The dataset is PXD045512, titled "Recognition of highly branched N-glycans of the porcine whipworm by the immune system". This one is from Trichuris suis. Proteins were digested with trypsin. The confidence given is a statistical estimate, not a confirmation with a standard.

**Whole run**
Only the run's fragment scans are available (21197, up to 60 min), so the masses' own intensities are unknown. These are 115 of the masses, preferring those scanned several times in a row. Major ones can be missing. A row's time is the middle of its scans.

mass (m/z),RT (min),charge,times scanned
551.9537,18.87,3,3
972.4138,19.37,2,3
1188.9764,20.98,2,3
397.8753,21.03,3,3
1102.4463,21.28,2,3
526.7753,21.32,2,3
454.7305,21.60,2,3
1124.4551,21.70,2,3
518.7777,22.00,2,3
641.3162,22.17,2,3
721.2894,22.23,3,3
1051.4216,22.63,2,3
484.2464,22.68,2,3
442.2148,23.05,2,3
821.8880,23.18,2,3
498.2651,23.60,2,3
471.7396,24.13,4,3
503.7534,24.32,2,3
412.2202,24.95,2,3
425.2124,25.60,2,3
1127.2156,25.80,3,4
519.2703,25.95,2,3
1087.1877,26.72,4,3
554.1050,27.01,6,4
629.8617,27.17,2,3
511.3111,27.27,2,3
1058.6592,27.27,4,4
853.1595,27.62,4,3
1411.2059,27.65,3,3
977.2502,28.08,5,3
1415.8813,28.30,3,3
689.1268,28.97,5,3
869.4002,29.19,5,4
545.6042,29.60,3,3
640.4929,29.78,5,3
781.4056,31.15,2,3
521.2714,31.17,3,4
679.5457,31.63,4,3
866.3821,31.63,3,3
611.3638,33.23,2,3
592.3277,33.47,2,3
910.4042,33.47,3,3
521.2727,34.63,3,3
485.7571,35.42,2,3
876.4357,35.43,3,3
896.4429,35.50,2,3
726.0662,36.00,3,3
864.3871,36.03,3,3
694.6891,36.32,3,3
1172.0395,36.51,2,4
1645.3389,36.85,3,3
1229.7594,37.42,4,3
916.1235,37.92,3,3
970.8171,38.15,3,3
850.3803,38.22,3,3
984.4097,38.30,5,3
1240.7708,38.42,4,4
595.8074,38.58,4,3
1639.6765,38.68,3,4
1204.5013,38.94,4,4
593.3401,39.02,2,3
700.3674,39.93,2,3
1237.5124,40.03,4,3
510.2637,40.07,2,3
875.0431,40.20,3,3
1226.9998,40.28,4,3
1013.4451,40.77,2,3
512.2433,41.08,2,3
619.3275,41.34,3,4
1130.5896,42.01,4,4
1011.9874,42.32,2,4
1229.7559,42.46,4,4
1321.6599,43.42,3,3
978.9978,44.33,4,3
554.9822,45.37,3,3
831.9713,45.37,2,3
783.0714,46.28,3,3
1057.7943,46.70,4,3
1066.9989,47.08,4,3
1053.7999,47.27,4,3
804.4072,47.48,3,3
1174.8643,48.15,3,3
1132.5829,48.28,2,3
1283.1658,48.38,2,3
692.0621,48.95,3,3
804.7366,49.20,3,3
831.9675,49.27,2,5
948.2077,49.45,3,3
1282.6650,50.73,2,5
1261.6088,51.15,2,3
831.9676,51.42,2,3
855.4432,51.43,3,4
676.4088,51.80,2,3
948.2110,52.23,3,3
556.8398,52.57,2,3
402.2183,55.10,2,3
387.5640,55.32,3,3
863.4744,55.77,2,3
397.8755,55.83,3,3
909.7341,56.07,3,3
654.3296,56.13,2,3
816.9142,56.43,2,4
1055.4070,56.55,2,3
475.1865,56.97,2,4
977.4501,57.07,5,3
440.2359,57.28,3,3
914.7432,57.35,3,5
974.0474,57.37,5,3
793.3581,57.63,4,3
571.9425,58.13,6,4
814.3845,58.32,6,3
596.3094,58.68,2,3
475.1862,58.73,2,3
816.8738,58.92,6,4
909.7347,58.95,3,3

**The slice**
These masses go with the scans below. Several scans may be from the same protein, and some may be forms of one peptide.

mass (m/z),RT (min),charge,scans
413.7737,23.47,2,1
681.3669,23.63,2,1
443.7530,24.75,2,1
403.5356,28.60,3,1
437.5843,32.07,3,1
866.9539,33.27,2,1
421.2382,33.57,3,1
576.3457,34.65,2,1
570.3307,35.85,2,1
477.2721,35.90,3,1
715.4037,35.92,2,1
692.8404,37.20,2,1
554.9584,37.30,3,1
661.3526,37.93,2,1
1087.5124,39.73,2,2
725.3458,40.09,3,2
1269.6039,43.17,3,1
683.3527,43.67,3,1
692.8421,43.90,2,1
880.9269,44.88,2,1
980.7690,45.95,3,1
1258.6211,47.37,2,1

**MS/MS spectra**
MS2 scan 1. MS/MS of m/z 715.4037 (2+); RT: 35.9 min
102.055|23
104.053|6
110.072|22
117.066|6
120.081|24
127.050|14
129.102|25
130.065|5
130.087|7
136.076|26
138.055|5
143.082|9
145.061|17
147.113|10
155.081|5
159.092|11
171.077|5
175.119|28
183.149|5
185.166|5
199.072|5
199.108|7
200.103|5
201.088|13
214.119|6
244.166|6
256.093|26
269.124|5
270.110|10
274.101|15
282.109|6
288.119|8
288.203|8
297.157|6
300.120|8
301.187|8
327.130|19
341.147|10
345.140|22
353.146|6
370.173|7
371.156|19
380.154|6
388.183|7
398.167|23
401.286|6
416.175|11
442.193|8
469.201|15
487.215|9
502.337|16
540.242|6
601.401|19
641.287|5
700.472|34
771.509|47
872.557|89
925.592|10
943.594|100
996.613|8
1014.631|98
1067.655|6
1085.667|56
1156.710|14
Match: GSEAAAATAVVTLLR, very high
Fragment ions: y9+ 943.594 | y10+ 1014.631 | y8+ 872.557 | y11+ 1085.667 | y7+ 771.509 | y6+ 700.472 | y1+ 175.119 | b3-H2O+ 256.093 | b5-H2O+ 398.167 | imm. E 102.055 | b4+ 345.140 | b4-H2O+ 327.130 | y5+ 601.401 | b2+ 145.061 | y4+ 502.337 | b3+ 274.101 | b6-H2O+ 469.201 | b2-H2O+ 127.050 | y12+ 1156.710 | internal-EA 201.088 | b5+ 416.175 | y9-H2O+ 925.592 | internal-SEA-H2O 270.110 | internal-AA 143.082 | b6+ 487.215 | y2+ 288.203 | y10-H2O+ 996.613 | internal-SEA 288.119 | a5+ 388.183 | b7-H2O+ 540.242 | y3+ 401.286 | internal-AAA 214.119 | y11-H2O+ 1067.655 | a2+ 117.066 | b8-H2O+ 641.287

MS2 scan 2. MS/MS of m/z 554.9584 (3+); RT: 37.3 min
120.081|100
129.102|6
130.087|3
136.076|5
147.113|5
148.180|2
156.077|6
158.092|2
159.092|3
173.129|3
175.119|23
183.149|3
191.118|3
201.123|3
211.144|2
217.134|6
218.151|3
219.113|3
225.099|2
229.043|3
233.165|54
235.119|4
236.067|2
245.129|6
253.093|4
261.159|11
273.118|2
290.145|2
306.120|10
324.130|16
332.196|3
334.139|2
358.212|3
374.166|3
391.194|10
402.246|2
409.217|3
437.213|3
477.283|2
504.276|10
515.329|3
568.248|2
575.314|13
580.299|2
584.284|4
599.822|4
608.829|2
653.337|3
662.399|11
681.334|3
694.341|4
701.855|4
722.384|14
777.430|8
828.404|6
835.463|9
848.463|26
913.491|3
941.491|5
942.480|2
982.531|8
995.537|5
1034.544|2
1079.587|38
Match: FIADHPFLFAITDR, very high
Fragment ions: imm. F 120.081 | a2+ 233.165 | y9+ 1079.587 | y1+ 175.119 | internal-ADH 324.130 | y6+ 722.384 | y5+ 575.314 | b2+ 261.159 | y3+ 391.194 | y4+ 504.276 | y7+ 835.463 | y8+ 982.531 | internal-PF 245.129 | b7+ 828.404 | internal-PF-CO 217.134 | b8+ 941.491 | y12++ 701.855 | b5+ 584.284 | internal-DH 253.093 | y10-H2O++ 599.822 | internal-HP 235.119 | b6+ 681.334 | internal-FA-CO 191.118 | internal-IADH 437.213 | internal-FA 219.113 | y3-NH3+ 374.166 | a8+ 913.491 | a6+ 653.337 | b3+ 332.196 | internal-PFL 358.212 | b10++ 580.299 | y2-NH3+ 273.118 | y10++ 608.829 | y1-NH3+ 158.092 | y2+ 290.145 | internal-DH-CO 225.099

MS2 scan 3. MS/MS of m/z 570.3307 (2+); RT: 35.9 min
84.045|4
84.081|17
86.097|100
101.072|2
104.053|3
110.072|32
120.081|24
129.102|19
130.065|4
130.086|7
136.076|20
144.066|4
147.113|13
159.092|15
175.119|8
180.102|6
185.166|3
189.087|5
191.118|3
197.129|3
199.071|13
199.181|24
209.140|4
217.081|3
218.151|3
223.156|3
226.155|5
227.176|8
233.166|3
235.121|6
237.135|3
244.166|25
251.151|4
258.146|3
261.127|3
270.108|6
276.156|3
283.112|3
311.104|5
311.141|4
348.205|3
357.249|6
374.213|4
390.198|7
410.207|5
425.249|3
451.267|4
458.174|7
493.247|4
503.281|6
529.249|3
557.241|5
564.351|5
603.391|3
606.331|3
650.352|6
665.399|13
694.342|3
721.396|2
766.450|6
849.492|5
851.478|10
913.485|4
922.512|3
Match: LLM[Oxidation]YFVLPK, moderate; LIM[Oxidation]YFVLPK, very low
The I/L forms fit the peaks equally well.
Fragment ions (best match): imm. L/I 86.097 | y2+ 244.166 | imm. F 120.081 | a2+ 199.181 | imm. Y 136.076 | y1-H2O+ 129.102 | imm. K-NH3 84.081 | y1+ 147.113 | b2+ 227.176 | y1-NH3+ 130.086 | internal-M[Oxidation]YF 458.174 | y3+ 357.249 | y6+ 766.450 | y2-H2O+ 226.155 | y7-CH4SO+ 849.492 | internal-M[Oxidation]Y 311.104 | internal-YFV 410.207 | internal-M[Oxidation]YFV 557.241 | b3+ 374.213 | internal-YF 311.141 | y7+ 913.485 | imm. M 104.053 | internal-LM[Oxidation] 261.127 | y5+ 603.391 | internal-M[Oxidation]Y-CO 283.112

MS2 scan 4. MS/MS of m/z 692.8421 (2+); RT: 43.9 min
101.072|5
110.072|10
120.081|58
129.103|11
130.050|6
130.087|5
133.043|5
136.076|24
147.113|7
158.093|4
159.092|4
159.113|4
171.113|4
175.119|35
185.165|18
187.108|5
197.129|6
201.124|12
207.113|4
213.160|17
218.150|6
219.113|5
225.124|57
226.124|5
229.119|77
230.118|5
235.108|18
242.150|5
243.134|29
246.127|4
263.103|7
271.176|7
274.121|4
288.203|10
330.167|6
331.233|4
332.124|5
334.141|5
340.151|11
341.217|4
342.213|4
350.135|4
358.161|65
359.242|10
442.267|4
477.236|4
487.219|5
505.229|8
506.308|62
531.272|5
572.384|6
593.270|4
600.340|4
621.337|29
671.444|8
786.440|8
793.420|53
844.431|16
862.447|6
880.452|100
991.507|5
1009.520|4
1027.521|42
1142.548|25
Match: [Acetyl]-SLDFSTADFALR, very high
Fragment ions: y8+ 880.452 | internal-LD 229.119 | b3+ 358.161 | y4+ 506.308 | imm. F 120.081 | b2-H2O+ 225.124 | y7+ 793.420 | y9+ 1027.521 | y1+ 175.119 | b2+ 243.134 | y5+ 621.337 | y10+ 1142.548 | internal-FS 235.108 | internal-LD-CO 201.124 | b3-H2O+ 340.151 | y2+ 288.203 | y3+ 359.242 | b4+ 505.229 | y2-NH3+ 271.176 | internal-DF 263.103 | y8-H2O+ 862.447 | a3+ 330.167 | b1+ 130.050 | internal-FA 219.113 | internal-ADF 334.141 | internal-DFS-H2O 332.124 | b4-H2O+ 487.219 | y1-NH3+ 158.093 | internal-FS-CO 207.113 | internal-DFS 350.135 | y3-NH3+ 342.213 | a4+ 477.236

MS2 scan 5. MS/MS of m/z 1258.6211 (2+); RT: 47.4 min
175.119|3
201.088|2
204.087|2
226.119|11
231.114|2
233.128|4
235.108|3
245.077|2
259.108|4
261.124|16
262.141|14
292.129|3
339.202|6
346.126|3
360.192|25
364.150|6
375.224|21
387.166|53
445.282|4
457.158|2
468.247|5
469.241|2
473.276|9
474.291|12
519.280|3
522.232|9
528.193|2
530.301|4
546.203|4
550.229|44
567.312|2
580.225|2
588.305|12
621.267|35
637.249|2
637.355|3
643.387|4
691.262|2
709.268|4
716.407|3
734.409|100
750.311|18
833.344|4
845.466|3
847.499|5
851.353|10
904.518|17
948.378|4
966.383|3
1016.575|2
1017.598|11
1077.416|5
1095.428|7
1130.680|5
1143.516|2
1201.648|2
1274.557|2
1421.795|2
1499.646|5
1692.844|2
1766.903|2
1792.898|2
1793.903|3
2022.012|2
Match: [Gln->pyro-Glu]-QFQYAETDEYQILGIPYVIDK, very high
Fragment ions: y6+ 734.409 | b3+ 387.166 | b4+ 550.229 | b5+ 621.267 | internal-PYV 360.192 | y3+ 375.224 | b6+ 750.311 | y8+ 904.518 | internal-PY 261.124 | y2+ 262.141 | internal-PYVID 588.305 | y4+ 474.291 | y9+ 1017.598 | b7+ 851.353 | a4+ 522.232 | internal-IPYV 473.276 | b9+ 1095.428 | internal-YAE 364.150 | y10+ 1130.680 | b12+ 1499.646 | y7+ 847.499 | b9-H2O+ 1077.416 | b8-H2O+ 948.378 | internal-PY-CO 233.128 | b7-H2O+ 833.344 | b2+ 259.108 | internal-QY 292.129 | y6-H2O+ 716.407 | b8+ 966.383 | internal-YA 235.108 | y5+ 637.355 | internal-ETD 346.126 | y12+ 1421.795 | y15+ 1766.903 | internal-AE 201.088 | internal-DE 245.077 | a2+ 231.114

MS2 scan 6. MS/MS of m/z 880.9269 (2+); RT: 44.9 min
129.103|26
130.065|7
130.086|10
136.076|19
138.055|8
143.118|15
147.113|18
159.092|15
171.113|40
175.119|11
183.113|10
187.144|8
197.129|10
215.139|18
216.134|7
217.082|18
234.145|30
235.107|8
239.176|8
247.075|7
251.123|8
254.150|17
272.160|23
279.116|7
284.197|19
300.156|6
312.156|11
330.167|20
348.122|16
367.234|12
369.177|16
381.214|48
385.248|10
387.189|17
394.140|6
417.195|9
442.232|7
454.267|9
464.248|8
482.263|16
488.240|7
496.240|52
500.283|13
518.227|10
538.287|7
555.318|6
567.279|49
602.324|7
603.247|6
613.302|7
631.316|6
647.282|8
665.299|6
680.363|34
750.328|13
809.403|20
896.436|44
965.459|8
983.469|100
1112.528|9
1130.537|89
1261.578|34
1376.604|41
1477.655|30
Match: LGLTDMFSSELADFSK, very high
Fragment ions: y9+ 983.469 | y10+ 1130.537 | y4+ 496.240 | y5+ 567.279 | y3+ 381.214 | y8+ 896.436 | y12+ 1376.604 | b2+ 171.113 | y6+ 680.363 | y11+ 1261.578 | y13+ 1477.655 | y2+ 234.145 | y1-H2O+ 129.103 | internal-GLT 272.160 | y7+ 809.403 | internal-LTD 330.167 | b3+ 284.197 | y1+ 147.113 | internal-LT 215.139 | internal-TD 217.082 | internal-GLTD 387.189 | internal-GLT-H2O 254.150 | b5-H2O+ 482.263 | internal-TDM 348.122 | a2+ 143.118 | b4-H2O+ 367.234 | internal-LTD-H2O 312.156 | b4+ 385.248 | y1-NH3+ 130.086 | internal-LT-H2O 197.129 | internal-SSEL 417.195 | y10-H2O+ 1112.528 | internal-FS 235.107 | y9-H2O+ 965.459 | internal-LT-CO 187.144 | internal-MF-CO 251.123 | internal-DM 247.075 | b6-H2O+ 613.302 | internal-MF 279.116 | y2-H2O+ 216.134 | b6+ 631.316 | internal-LAD 300.156

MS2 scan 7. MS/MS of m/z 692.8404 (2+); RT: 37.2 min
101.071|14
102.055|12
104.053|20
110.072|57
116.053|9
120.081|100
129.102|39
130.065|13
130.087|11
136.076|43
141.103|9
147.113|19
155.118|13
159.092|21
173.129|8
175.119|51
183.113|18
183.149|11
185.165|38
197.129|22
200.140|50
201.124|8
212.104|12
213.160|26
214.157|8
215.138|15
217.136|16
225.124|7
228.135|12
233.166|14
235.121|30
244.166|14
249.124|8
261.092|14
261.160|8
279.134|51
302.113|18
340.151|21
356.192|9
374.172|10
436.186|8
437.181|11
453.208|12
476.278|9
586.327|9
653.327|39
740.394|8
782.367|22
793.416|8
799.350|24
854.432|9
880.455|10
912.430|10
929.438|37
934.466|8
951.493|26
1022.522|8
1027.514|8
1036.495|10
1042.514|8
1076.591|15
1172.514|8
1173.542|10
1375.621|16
Same precursor as scan 4, but 7 min earlier. Shared peaks include scan 4's y1+, y7+, y8+ and y9+.
Match: [Acetyl]-SLDFSTADFALR, high
Fragment ions: imm. F 120.081 | y1+ 175.119 | b3-H2O+ 340.151 | a2+ 215.138 | a1+ 102.055 | y8+ 880.455 | y7+ 793.416 | y9+ 1027.514 | b2-H2O+ 225.124

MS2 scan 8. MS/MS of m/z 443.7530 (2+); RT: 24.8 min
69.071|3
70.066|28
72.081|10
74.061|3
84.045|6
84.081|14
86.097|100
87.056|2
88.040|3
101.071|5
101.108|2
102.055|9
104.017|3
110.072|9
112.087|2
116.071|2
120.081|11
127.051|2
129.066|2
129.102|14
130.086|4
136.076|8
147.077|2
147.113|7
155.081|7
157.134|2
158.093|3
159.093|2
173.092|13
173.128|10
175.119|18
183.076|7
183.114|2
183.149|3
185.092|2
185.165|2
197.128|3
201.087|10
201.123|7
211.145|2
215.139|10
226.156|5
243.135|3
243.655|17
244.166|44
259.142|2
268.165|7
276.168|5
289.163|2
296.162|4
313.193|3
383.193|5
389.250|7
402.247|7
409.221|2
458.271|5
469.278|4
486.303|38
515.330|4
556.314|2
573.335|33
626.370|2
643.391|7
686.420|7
Match: EAISPLTR, very high
Fragment ions: imm. L/I 86.097 | y4+ 486.303 | y5+ 573.335 | imm. P 70.066 | y1+ 175.119 | y4++ 243.655 | a2+ 173.092 | internal-IS-CO 173.128 | b2+ 201.087 | internal-LT 215.139 | a1+ 102.055 | b2-H2O+ 183.076 | y3+ 389.250 | y6+ 686.420 | internal-IS 201.123 | imm. E-H2O 84.045 | y2+ 276.168 | b4-H2O+ 383.193 | b3-H2O+ 296.162 | y4-NH3+ 469.278 | internal-LT-H2O 197.128 | internal-PL-CO 183.149 | imm. T 74.061 | y1-NH3+ 158.093 | y2-NH3+ 259.142 | internal-SP 185.092 | internal-IS-H2O 183.114 | internal-PL 211.145 | y5-NH3+ 556.314 | imm. R-NH3 112.087

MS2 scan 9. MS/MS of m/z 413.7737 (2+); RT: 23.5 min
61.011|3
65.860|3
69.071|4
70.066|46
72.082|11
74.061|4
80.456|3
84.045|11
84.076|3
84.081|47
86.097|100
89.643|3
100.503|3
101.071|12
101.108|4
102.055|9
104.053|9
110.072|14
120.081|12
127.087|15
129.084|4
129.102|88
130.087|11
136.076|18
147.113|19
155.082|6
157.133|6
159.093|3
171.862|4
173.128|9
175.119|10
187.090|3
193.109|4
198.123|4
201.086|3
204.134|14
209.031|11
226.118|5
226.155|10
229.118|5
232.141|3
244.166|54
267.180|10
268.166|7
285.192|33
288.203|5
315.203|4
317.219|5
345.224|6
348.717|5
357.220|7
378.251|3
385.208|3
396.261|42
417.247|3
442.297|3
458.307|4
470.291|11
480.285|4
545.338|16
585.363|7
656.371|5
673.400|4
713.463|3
Match: IKDLIPK, moderate
Fragment ions: imm. L/I 86.097 | y1-H2O+ 129.102 | y2+ 244.166 | imm. K-NH3 84.081 | imm. P 70.066 | y1+ 147.113 | b4+ 470.291 | y1-NH3+ 130.087 | y2-H2O+ 226.155 | b3+ 357.220 | y5+ 585.363 | y6-NH3++ 348.717 | imm. K 101.108 | y6+ 713.463

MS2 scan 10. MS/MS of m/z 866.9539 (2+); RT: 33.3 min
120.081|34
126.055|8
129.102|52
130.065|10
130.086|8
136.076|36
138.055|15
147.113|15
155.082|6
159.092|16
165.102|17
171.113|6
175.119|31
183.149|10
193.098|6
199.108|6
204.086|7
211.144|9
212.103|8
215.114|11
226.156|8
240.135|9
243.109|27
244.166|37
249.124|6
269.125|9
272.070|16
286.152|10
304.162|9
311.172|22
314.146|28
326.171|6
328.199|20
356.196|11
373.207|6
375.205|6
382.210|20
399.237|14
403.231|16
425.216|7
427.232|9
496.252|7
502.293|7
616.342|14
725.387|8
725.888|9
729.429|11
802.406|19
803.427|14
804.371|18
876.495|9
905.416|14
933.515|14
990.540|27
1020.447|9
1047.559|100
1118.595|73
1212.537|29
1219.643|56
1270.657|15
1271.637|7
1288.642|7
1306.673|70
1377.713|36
Match: LGGGAASTAGGGFLNVVER, very high
Fragment ions: y10+ 1047.559 | y11+ 1118.595 | y13+ 1306.673 | y12+ 1219.643 | y14+ 1377.713 | imm. F 120.081 | y1+ 175.119 | internal-GGGA 243.109 | y9+ 990.540 | a5+ 328.199 | y3+ 403.231 | y5+ 616.342 | y8+ 933.515 | a6+ 399.237 | y6+ 729.429 | b5+ 356.196 | y2-H2O+ 286.152 | y7+ 876.495 | y2+ 304.162 | b6+ 427.232 | b7-H2O+ 496.252 | y4+ 502.293 | b2+ 171.113 | internal-FLN 375.205

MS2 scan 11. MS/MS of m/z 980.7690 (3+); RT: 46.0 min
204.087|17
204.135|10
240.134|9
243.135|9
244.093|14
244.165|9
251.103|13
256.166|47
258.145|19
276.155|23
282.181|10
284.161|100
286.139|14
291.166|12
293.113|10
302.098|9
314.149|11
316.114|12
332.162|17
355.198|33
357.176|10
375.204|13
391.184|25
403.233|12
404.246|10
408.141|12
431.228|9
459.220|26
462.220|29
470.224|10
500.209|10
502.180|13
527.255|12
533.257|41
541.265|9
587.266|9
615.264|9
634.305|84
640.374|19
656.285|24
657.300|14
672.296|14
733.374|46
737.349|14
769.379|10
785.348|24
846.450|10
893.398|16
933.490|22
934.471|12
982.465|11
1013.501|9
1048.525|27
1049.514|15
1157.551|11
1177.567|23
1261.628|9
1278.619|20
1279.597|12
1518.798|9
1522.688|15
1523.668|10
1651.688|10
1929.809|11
Match: [Acetyl]-AAVADGEELLDYEDETEDSLVTAADEK, very high
Fragment ions: b3+ 284.161 | y6+ 634.305 | a3+ 256.166 | y7+ 733.374 | y5+ 533.257 | b4+ 355.198 | y4+ 462.220 | y10+ 1048.525 | y3+ 391.184 | b7+ 656.285 | y2+ 276.155 | y11+ 1177.567 | y9+ 933.490 | y12+ 1278.619 | y2-H2O+ 258.145 | y14+ 1522.688 | internal-VAD 286.139 | internal-ADG 244.093 | internal-GEE 316.114 | internal-DYE 408.141 | y17+ 1929.809 | b5+ 470.224 | internal-YE 293.113 | y8+ 846.450 | internal-AVAD 357.176 | internal-DGE 302.098 | internal-EL 243.135

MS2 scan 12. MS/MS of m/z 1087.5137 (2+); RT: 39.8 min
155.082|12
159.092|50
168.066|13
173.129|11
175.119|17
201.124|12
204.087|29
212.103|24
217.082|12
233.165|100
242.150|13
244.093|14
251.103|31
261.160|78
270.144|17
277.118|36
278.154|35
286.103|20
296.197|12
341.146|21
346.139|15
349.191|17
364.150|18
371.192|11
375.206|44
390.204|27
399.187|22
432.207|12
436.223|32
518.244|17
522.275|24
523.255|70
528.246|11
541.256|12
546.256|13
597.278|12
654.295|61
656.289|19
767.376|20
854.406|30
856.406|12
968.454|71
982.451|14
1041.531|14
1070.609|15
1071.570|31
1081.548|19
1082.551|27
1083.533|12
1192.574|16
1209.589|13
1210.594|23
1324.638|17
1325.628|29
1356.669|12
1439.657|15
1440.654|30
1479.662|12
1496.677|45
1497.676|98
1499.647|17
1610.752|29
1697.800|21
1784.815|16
Match: LFESSLGDDQINSLMSSAMK picked at isotope +1, high
Fragment ions: a2+ 233.165 | y14+ isotope 1497.676 | b2+ 261.160 | y9+ 968.454 | y5+ 523.255 | y6+ 654.295 | y14+ 1496.677 | internal-FE 277.118 | y2+ 278.154 | y4+ 436.223 | y8+ 854.406 | y13+ isotope 1440.654 | b3+ 390.204 | y10+ isotope 1082.551 | y11+ isotope 1210.594 | y7+ 767.376 | y10+ 1081.548 | internal-FES 364.150 | y3+ 349.191 | y12+ 1324.638 | y11-NH3+ 1192.574 | y13+ 1439.657 | internal-FES-H2O 346.139 | internal-DQ 244.093 | internal-QI 242.150 | y11+ 1209.589 | b5-H2O+ 546.256 | internal-SL 201.124 | y14-NH3+ 1479.662 | internal-ES 217.082 | internal-SL-CO 173.129

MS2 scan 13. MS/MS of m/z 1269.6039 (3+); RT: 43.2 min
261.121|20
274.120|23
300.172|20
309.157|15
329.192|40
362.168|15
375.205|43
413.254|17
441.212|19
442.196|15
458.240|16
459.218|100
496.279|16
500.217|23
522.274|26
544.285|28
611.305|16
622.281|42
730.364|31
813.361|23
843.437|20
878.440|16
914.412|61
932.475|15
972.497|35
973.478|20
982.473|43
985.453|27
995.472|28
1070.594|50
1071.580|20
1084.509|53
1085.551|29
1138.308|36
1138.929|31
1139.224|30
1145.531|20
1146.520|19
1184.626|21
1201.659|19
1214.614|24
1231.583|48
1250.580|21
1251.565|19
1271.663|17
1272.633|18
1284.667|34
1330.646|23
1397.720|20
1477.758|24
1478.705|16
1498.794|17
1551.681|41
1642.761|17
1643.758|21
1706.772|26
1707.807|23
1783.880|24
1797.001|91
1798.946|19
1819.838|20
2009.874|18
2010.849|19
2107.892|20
Match: unknown

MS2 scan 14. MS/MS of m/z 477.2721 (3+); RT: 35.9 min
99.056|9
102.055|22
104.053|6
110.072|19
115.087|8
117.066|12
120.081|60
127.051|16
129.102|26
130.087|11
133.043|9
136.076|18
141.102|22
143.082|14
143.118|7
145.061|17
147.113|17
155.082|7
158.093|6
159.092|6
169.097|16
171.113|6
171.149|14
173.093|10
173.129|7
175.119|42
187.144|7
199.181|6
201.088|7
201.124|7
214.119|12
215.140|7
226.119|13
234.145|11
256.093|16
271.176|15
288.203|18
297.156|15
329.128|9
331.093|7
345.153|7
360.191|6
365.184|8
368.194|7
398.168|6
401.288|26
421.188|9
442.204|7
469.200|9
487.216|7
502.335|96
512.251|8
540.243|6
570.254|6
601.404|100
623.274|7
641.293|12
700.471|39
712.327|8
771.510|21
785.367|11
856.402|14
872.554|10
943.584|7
Same neutral mass as scan 1, at another charge and at about the same time. Recurring here: that scan's y1+, y2+, y3+, y4+, y5+, y6+, y7+ and y8+.
Match: GSEAAAATAVVTLLR, very high
Fragment ions: y5+ 601.404 | y4+ 502.335 | y1+ 175.119 | y6+ 700.471 | y3+ 401.288 | imm. E 102.055 | y7+ 771.510 | y2+ 288.203 | b2+ 145.061 | b3-H2O+ 256.093 | b2-H2O+ 127.051 | y2-NH3+ 271.176 | internal-AA 143.082 | b8-H2O+ 641.293 | internal-AAA 214.119 | a2+ 117.066 | internal-AT 173.093 | y8+ 872.554 | b6-H2O+ 469.200 | internal-AA-CO 115.087 | b9-H2O+ 712.327 | internal-VT-CO 173.129 | internal-TL 215.140 | b6+ 487.216 | internal-AV-CO 143.118 | internal-EA 201.088 | internal-TL-CO 187.144 | internal-AT-H2O 155.082 | internal-VT 201.124 | b5-H2O+ 398.168 | internal-AV 171.113 | y1-NH3+ 158.093 | b7-H2O+ 540.243

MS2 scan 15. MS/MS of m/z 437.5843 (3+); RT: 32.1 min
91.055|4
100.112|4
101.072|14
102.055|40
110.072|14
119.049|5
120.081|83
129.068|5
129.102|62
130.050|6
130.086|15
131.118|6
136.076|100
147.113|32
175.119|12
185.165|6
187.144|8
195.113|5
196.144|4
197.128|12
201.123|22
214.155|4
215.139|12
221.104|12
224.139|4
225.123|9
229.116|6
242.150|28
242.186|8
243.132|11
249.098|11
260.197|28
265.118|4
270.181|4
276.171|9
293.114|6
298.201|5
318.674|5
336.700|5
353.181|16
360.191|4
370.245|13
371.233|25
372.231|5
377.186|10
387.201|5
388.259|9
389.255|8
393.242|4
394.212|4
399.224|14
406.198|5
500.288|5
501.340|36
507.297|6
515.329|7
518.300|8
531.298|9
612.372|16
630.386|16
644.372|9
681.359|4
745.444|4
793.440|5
Match: FKLEYELQLK, very high
Fragment ions: imm. Y 136.076 | imm. F 120.081 | y1-H2O+ 129.102 | imm. E 102.055 | y4+ 501.340 | y1+ 147.113 | y2+ 260.197 | internal-LQ 242.150 | y3-NH3+ 371.233 | y5+ 630.386 | y5-H2O+ 612.372 | y1-NH3+ 130.086 | imm. Q 101.072 | y3-H2O+ 370.245 | internal-LE-CO 215.139 | internal-LE 243.132 | b2+ 276.171 | y3+ 388.259 | internal-LE-H2O 225.123 | b4+ 518.300 | b3+ 389.255 | y2-H2O+ 242.186 | internal-EY 293.114 | b4-H2O+ 500.288 | internal-LEY 406.198 | y6+ 793.440 | b3-NH3+ 372.231 | b5+ 681.359 | internal-LQ-CO 214.155 | internal-EY-CO 265.118

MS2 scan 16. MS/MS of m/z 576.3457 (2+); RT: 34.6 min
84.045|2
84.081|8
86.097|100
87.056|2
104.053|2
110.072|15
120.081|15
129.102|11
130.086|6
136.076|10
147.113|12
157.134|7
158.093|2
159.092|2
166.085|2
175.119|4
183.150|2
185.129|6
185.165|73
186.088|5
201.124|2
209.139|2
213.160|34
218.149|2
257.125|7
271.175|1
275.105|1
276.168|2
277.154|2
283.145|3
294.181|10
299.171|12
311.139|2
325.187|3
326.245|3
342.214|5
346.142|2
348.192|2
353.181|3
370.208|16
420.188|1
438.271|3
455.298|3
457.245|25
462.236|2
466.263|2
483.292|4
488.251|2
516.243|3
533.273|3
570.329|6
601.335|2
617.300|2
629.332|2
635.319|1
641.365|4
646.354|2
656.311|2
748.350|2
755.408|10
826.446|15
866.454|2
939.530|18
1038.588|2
Match: LVLANAIYFK, very high
Fragment ions: imm. L/I 86.097 | a2+ 185.165 | b2+ 213.160 | y3+ 457.245 | y8+ 939.530 | internal-LANA 370.208 | imm. F 120.081 | y7+ 826.446 | y1+ 147.113 | internal-LAN 299.171 | y1-H2O+ 129.102 | y2+ 294.181 | y6+ 755.408 | imm. Y 136.076 | imm. K-NH3 84.081 | internal-ANA 257.125 | internal-LA-CO 157.134 | y1-NH3+ 130.086 | internal-LA 185.129 | y4+ 570.329 | internal-AN 186.088 | y5+ 641.365 | internal-YF-CO 283.145 | b3+ 326.245 | internal-NAIY 462.236 | imm. N 87.056 | internal-AN-CO 158.093 | internal-YF 311.139 | internal-AIY 348.192 | y2-H2O+ 276.168 | y2-NH3+ 277.154
Probably co-isolated: ARPEYMLPINFYGR (3+), giving y1+ 175.119 | b5+ 617.300 | y5+ 656.311 | b6+ 748.350 | y7+ 866.454

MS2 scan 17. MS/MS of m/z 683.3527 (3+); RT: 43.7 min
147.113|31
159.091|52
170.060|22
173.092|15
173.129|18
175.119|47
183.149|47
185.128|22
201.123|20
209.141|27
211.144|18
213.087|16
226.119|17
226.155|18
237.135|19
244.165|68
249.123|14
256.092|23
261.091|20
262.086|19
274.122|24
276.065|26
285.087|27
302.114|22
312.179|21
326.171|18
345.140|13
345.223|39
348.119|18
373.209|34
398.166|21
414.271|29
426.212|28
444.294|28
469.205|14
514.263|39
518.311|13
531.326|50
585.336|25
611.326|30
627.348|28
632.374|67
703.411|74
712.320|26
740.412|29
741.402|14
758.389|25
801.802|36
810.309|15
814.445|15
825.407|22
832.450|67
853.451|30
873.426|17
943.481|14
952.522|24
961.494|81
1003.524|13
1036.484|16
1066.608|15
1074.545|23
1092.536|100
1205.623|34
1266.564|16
Match: GSEAAAATALIMEEATSVGLR, very high
Fragment ions: y10+ 1092.536 | y9+ 961.494 | y7+ 703.411 | y6+ 632.374 | y8+ 832.450 | y5+ 531.326 | y1+ 175.119 | y3+ 345.223 | y11+ 1205.623 | y4+ 444.294 | b3-H2O+ 256.092 | b10-H2O+ 825.407 | internal-AL 185.128 | b5-H2O+ 398.166 | internal-ME 261.091 | internal-AT 173.092 | y8-H2O+ 814.445 | y9-H2O+ 943.481 | b6-H2O+ 469.205 | b4+ 345.140

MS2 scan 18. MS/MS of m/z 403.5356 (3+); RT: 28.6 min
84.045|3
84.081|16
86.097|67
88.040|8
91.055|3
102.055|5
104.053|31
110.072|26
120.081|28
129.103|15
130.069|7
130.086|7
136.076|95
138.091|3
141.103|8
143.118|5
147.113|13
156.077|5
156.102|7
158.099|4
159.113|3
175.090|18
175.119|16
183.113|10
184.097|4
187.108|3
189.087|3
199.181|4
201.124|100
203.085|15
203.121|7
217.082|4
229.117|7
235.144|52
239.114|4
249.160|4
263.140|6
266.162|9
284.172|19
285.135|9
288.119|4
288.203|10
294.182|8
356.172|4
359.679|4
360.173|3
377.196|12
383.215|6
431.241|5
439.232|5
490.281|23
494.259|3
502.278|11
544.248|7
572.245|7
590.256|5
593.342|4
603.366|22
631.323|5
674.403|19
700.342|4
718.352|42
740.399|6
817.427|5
Match: DLYVSEAFHK, very high
Fragment ions: a2+ 201.124 | imm. Y 136.076 | imm. L/I 86.097 | internal-YV-CO 235.144 | y6+ 718.352 | imm. F 120.081 | imm. H 110.072 | y2+ 284.172 | imm. K-NH3 84.081 | y1-H2O+ 129.103 | y1+ 147.113 | y4+ 502.278 | y2-H2O+ 266.162 | internal-FH 285.135 | a1+ 88.040 | b2+ 229.117 | y1-NH3+ 130.086 | internal-YV 263.140 | y3+ 431.241 | y5+ 631.323 | imm. E 102.055 | y7+ 817.427 | y6++ 359.679 | y6-H2O+ 700.342 | internal-SEA 288.119 | internal-SE 217.082 | internal-AFH 356.172 | imm. E-H2O 84.045 | internal-VS 187.108 | internal-VS-CO 159.113 | internal-SE-CO 189.087

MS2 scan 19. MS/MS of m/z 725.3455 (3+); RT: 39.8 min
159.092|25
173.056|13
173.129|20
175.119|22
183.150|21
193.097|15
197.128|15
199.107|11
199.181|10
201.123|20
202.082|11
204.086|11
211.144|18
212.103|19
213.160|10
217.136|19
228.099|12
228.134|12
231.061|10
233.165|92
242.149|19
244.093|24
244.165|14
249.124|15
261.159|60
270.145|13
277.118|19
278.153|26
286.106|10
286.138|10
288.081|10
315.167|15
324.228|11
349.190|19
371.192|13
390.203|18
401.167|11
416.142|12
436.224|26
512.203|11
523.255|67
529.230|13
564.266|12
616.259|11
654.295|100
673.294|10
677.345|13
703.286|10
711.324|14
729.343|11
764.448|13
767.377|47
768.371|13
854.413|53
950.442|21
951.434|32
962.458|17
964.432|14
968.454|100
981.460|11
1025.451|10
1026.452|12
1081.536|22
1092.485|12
Match: LFESSLGDDQINSLMSSAMK picked at isotope +1, very high
Fragment ions: y9+ 968.454 | y6+ 654.295 | a2+ 233.165 | y5+ 523.255 | b2+ 261.159 | y8+ 854.413 | y7+ 767.377 | y9-NH3+ 951.434 | y2+ 278.153 | y4+ 436.224 | internal-DQ 244.093 | y10+ 1081.536 | y9-H2O+ 950.442 | internal-SL-CO 173.129 | internal-SL 201.123 | internal-FE 277.118 | internal-QI 242.149 | y3+ 349.190 | b3+ 390.203 | internal-INS 315.167 | internal-FE-CO 249.124 | b9+ 964.432 | y13-H2O++ 711.324 | internal-GD 173.056 | b6+ 677.345 | b5+ 564.266 | b10+ 1092.485 | internal-IN 228.134 | internal-GDDQ 416.142 | internal-LGDD 401.167 | internal-NS 202.082 | internal-LGD 286.138 | internal-GDD 288.081 | internal-DD 231.061

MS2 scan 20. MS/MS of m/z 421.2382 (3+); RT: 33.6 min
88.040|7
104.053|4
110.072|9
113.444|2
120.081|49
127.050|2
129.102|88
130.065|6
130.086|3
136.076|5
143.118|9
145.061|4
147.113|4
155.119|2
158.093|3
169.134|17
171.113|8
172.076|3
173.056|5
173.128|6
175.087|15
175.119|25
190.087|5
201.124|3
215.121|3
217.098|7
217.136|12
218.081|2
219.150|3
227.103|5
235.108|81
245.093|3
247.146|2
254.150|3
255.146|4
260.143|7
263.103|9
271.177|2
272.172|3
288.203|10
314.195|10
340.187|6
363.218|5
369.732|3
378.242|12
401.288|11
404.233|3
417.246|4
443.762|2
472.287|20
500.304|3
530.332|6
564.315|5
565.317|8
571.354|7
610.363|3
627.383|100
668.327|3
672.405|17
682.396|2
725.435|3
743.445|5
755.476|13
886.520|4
Match: DFLMKPELLR, very high
Fragment ions: y5+ 627.383 | a2+ 235.108 | imm. F 120.081 | y1+ 175.119 | y6+ 755.476 | y6++ 378.242 | y3+ 401.288 | y5++ 314.195 | y2+ 288.203 | b2+ 263.103 | internal-MK 260.143 | a1+ 88.040 | y4+ 530.332 | internal-PEL 340.187 | internal-PE 227.103 | imm. M 104.053 | y7+ 886.520 | y6-NH3++ 369.732 | y1-NH3+ 158.093 | b2-H2O+ 245.093 | y8++ 500.304 | y2-NH3+ 271.177 | y7++ 443.762

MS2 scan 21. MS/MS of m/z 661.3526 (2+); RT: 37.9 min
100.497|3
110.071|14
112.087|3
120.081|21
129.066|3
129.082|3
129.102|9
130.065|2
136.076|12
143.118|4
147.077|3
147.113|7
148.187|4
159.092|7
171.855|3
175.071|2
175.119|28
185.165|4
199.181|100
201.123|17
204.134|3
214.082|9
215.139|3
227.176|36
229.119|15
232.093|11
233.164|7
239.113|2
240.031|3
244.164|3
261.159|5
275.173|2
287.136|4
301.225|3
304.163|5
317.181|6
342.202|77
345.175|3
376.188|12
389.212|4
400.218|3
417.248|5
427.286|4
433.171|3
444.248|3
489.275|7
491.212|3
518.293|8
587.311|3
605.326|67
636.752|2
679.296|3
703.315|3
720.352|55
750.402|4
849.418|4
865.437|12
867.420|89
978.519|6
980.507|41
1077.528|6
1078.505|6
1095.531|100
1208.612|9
Match: LLDLFDSTIER, very high
Fragment ions: y9+ 1095.531 | a2+ 199.181 | y7+ 867.420 | b3+ 342.202 | y5+ 605.326 | y6+ 720.352 | y8+ 980.507 | b2+ 227.176 | y1+ 175.119 | imm. F 120.081 | internal-LD-CO 201.123 | internal-LD 229.119 | internal-DLF 376.188 | y10+ 1208.612 | y4+ 518.293 | internal-LDLF 489.275 | internal-LF-CO 233.164 | y9-NH3+ 1078.505 | y9-H2O+ 1077.528 | internal-LF 261.159 | y3+ 417.248 | y2+ 304.163 | y2-NH3+ 287.136 | y7-H2O+ 849.418 | internal-TI 215.139 | imm. R-NH3 112.087 | y3-NH3+ 400.218 | internal-DLFD 491.212 | y5-H2O+ 587.311

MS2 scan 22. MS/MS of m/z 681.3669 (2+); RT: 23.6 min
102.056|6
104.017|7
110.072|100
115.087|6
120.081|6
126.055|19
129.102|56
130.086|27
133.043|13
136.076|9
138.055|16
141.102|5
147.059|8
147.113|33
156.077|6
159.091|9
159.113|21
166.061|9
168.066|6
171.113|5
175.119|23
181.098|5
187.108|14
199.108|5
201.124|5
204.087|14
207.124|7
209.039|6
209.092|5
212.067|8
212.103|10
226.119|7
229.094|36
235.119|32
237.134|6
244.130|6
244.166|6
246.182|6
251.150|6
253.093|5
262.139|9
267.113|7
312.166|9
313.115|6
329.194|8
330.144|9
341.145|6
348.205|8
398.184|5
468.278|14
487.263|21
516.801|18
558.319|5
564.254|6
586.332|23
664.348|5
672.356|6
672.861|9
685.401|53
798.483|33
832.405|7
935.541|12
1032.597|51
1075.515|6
Match: NNTPHIVVGTPGR, very high
Fragment ions: imm. H 110.072 | y7+ 685.401 | y10+ 1032.597 | b2+ 229.094 | y8+ 798.483 | internal-PH 235.119 | y1+ 175.119 | y6+ 586.332 | y5+ 487.263 | y10++ 516.801 | y9++ 468.278 | y9+ 935.541 | precursor-NH3++ 672.861 | b3+ 330.144 | y3-NH3+ 312.166 | b2-NH3+ 212.067 | internal-PHI 348.205 | y3+ 329.194 | internal-PH-CO 207.124 | b5+ 564.254 | b3-NH3+ 313.115 | internal-HI 251.150 | y11-H2O++ 558.319 | internal-TP-CO 171.113 | internal-TP-H2O 181.098 | internal-TP 199.108

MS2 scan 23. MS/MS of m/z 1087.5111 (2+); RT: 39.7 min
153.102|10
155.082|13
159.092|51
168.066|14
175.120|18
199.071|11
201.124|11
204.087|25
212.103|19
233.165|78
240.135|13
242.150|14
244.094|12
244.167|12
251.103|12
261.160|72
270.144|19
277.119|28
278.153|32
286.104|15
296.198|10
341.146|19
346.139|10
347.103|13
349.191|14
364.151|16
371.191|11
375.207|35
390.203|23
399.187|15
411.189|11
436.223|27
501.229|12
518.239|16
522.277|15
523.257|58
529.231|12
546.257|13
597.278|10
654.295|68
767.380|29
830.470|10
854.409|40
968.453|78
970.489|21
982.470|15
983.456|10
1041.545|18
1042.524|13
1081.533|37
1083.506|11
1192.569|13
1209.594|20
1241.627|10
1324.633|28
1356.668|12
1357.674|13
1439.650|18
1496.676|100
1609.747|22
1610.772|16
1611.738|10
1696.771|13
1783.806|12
Match: LFESSLGDDQINSLMSSAMK picked at isotope +1, very high
Fragment ions: y14+ 1496.676 | y9+ 968.453 | a2+ 233.165 | b2+ 261.160 | y6+ 654.295 | y5+ 523.257 | y8+ 854.409 | y10+ 1081.533 | y2+ 278.153 | y7+ 767.380 | internal-FE 277.119 | y12+ 1324.633 | y4+ 436.223 | b3+ 390.203 | y15+ 1609.747 | y11+ 1209.594 | y13+ 1439.650 | internal-FES 364.151 | internal-QI 242.150 | y3+ 349.191 | y11-NH3+ 1192.569 | y16+ 1696.771 | b5-H2O+ 546.257 | y17+ 1783.806 | internal-DQ 244.094 | internal-SL 201.124 | internal-FES-H2O 346.139

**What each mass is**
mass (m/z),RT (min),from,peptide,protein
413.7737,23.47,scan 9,IKDLIPK (uncertain),"Serpin domain-containing protein (A0A085MED1), if the peptide is right"
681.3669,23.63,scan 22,NNTPHIVVGTPGR,RNA helicase (A0A085M5G1)
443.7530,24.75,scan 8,EAISPLTR,Serpin domain-containing protein (A0A085MED1)
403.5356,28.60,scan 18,DLYVSEAFHK,Serpin domain-containing protein (A0A085MED1)
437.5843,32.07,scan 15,FKLEYELQLK,Serpin domain-containing protein (A0A085MED1)
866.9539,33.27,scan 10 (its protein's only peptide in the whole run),LGGGAASTAGGGFLNVVER,EB domain-containing protein (A0A085N509) (rests on one peptide)
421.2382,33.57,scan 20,DFLMKPELLR,RNA helicase (A0A085M5G1)
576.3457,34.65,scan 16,LVLANAIYFK,Serpin domain-containing protein (A0A085MED1)
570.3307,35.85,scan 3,LLM[Oxidation]YFVLPK (I or L uncertain),Serpin domain-containing protein (A0A085MED1)
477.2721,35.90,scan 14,GSEAAAATAVVTLLR,a variant or close relative of Serpin domain-containing protein (A0A085MED1)
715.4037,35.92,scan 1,GSEAAAATAVVTLLR,a variant or close relative of Serpin domain-containing protein (A0A085MED1)
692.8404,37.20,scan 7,[Acetyl]-SLDFSTADFALR,Serpin domain-containing protein (A0A085MED1)
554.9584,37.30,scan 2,FIADHPFLFAITDR,Serpin domain-containing protein (A0A085MED1)
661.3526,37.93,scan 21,LLDLFDSTIER,Serpin domain-containing protein (A0A085MED1)
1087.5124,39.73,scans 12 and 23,LFESSLGDDQINSLMSSAMK picked at isotope +1,Serpin domain-containing protein (A0A085MED1)
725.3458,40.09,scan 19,LFESSLGDDQINSLMSSAMK picked at isotope +1,Serpin domain-containing protein (A0A085MED1)
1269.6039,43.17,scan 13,not assigned,-
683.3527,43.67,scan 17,GSEAAAATALIMEEATSVGLR,Serpin domain-containing protein (A0A085MED1)
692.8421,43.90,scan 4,[Acetyl]-SLDFSTADFALR,Serpin domain-containing protein (A0A085MED1)
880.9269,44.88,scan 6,LGLTDMFSSELADFSK,Serpin domain-containing protein (A0A085MED1)
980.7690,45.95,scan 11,[Acetyl]-AAVADGEELLDYEDETEDSLVTAADEK,RNA helicase (A0A085M5G1)
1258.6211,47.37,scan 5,[Gln->pyro-Glu]-QFQYAETDEYQILGIPYVIDK,Serpin domain-containing protein (A0A085MED1)

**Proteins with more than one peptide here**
- Scans 1, 2, 3, 4, 5, 6, 7, 8, 12, 14, 15, 16, 17, 18, 19, 21 and 23: 13 peptides of Serpin domain-containing protein (M513_03629, A0A085MED1) or of its close relatives. Scan 9 may belong here too.
- Scans 11, 20 and 22: 3 peptides of RNA helicase (M513_06654, A0A085M5G1). These scans cover residues 2-28, 53-62 and 167-179 of its 431 residues.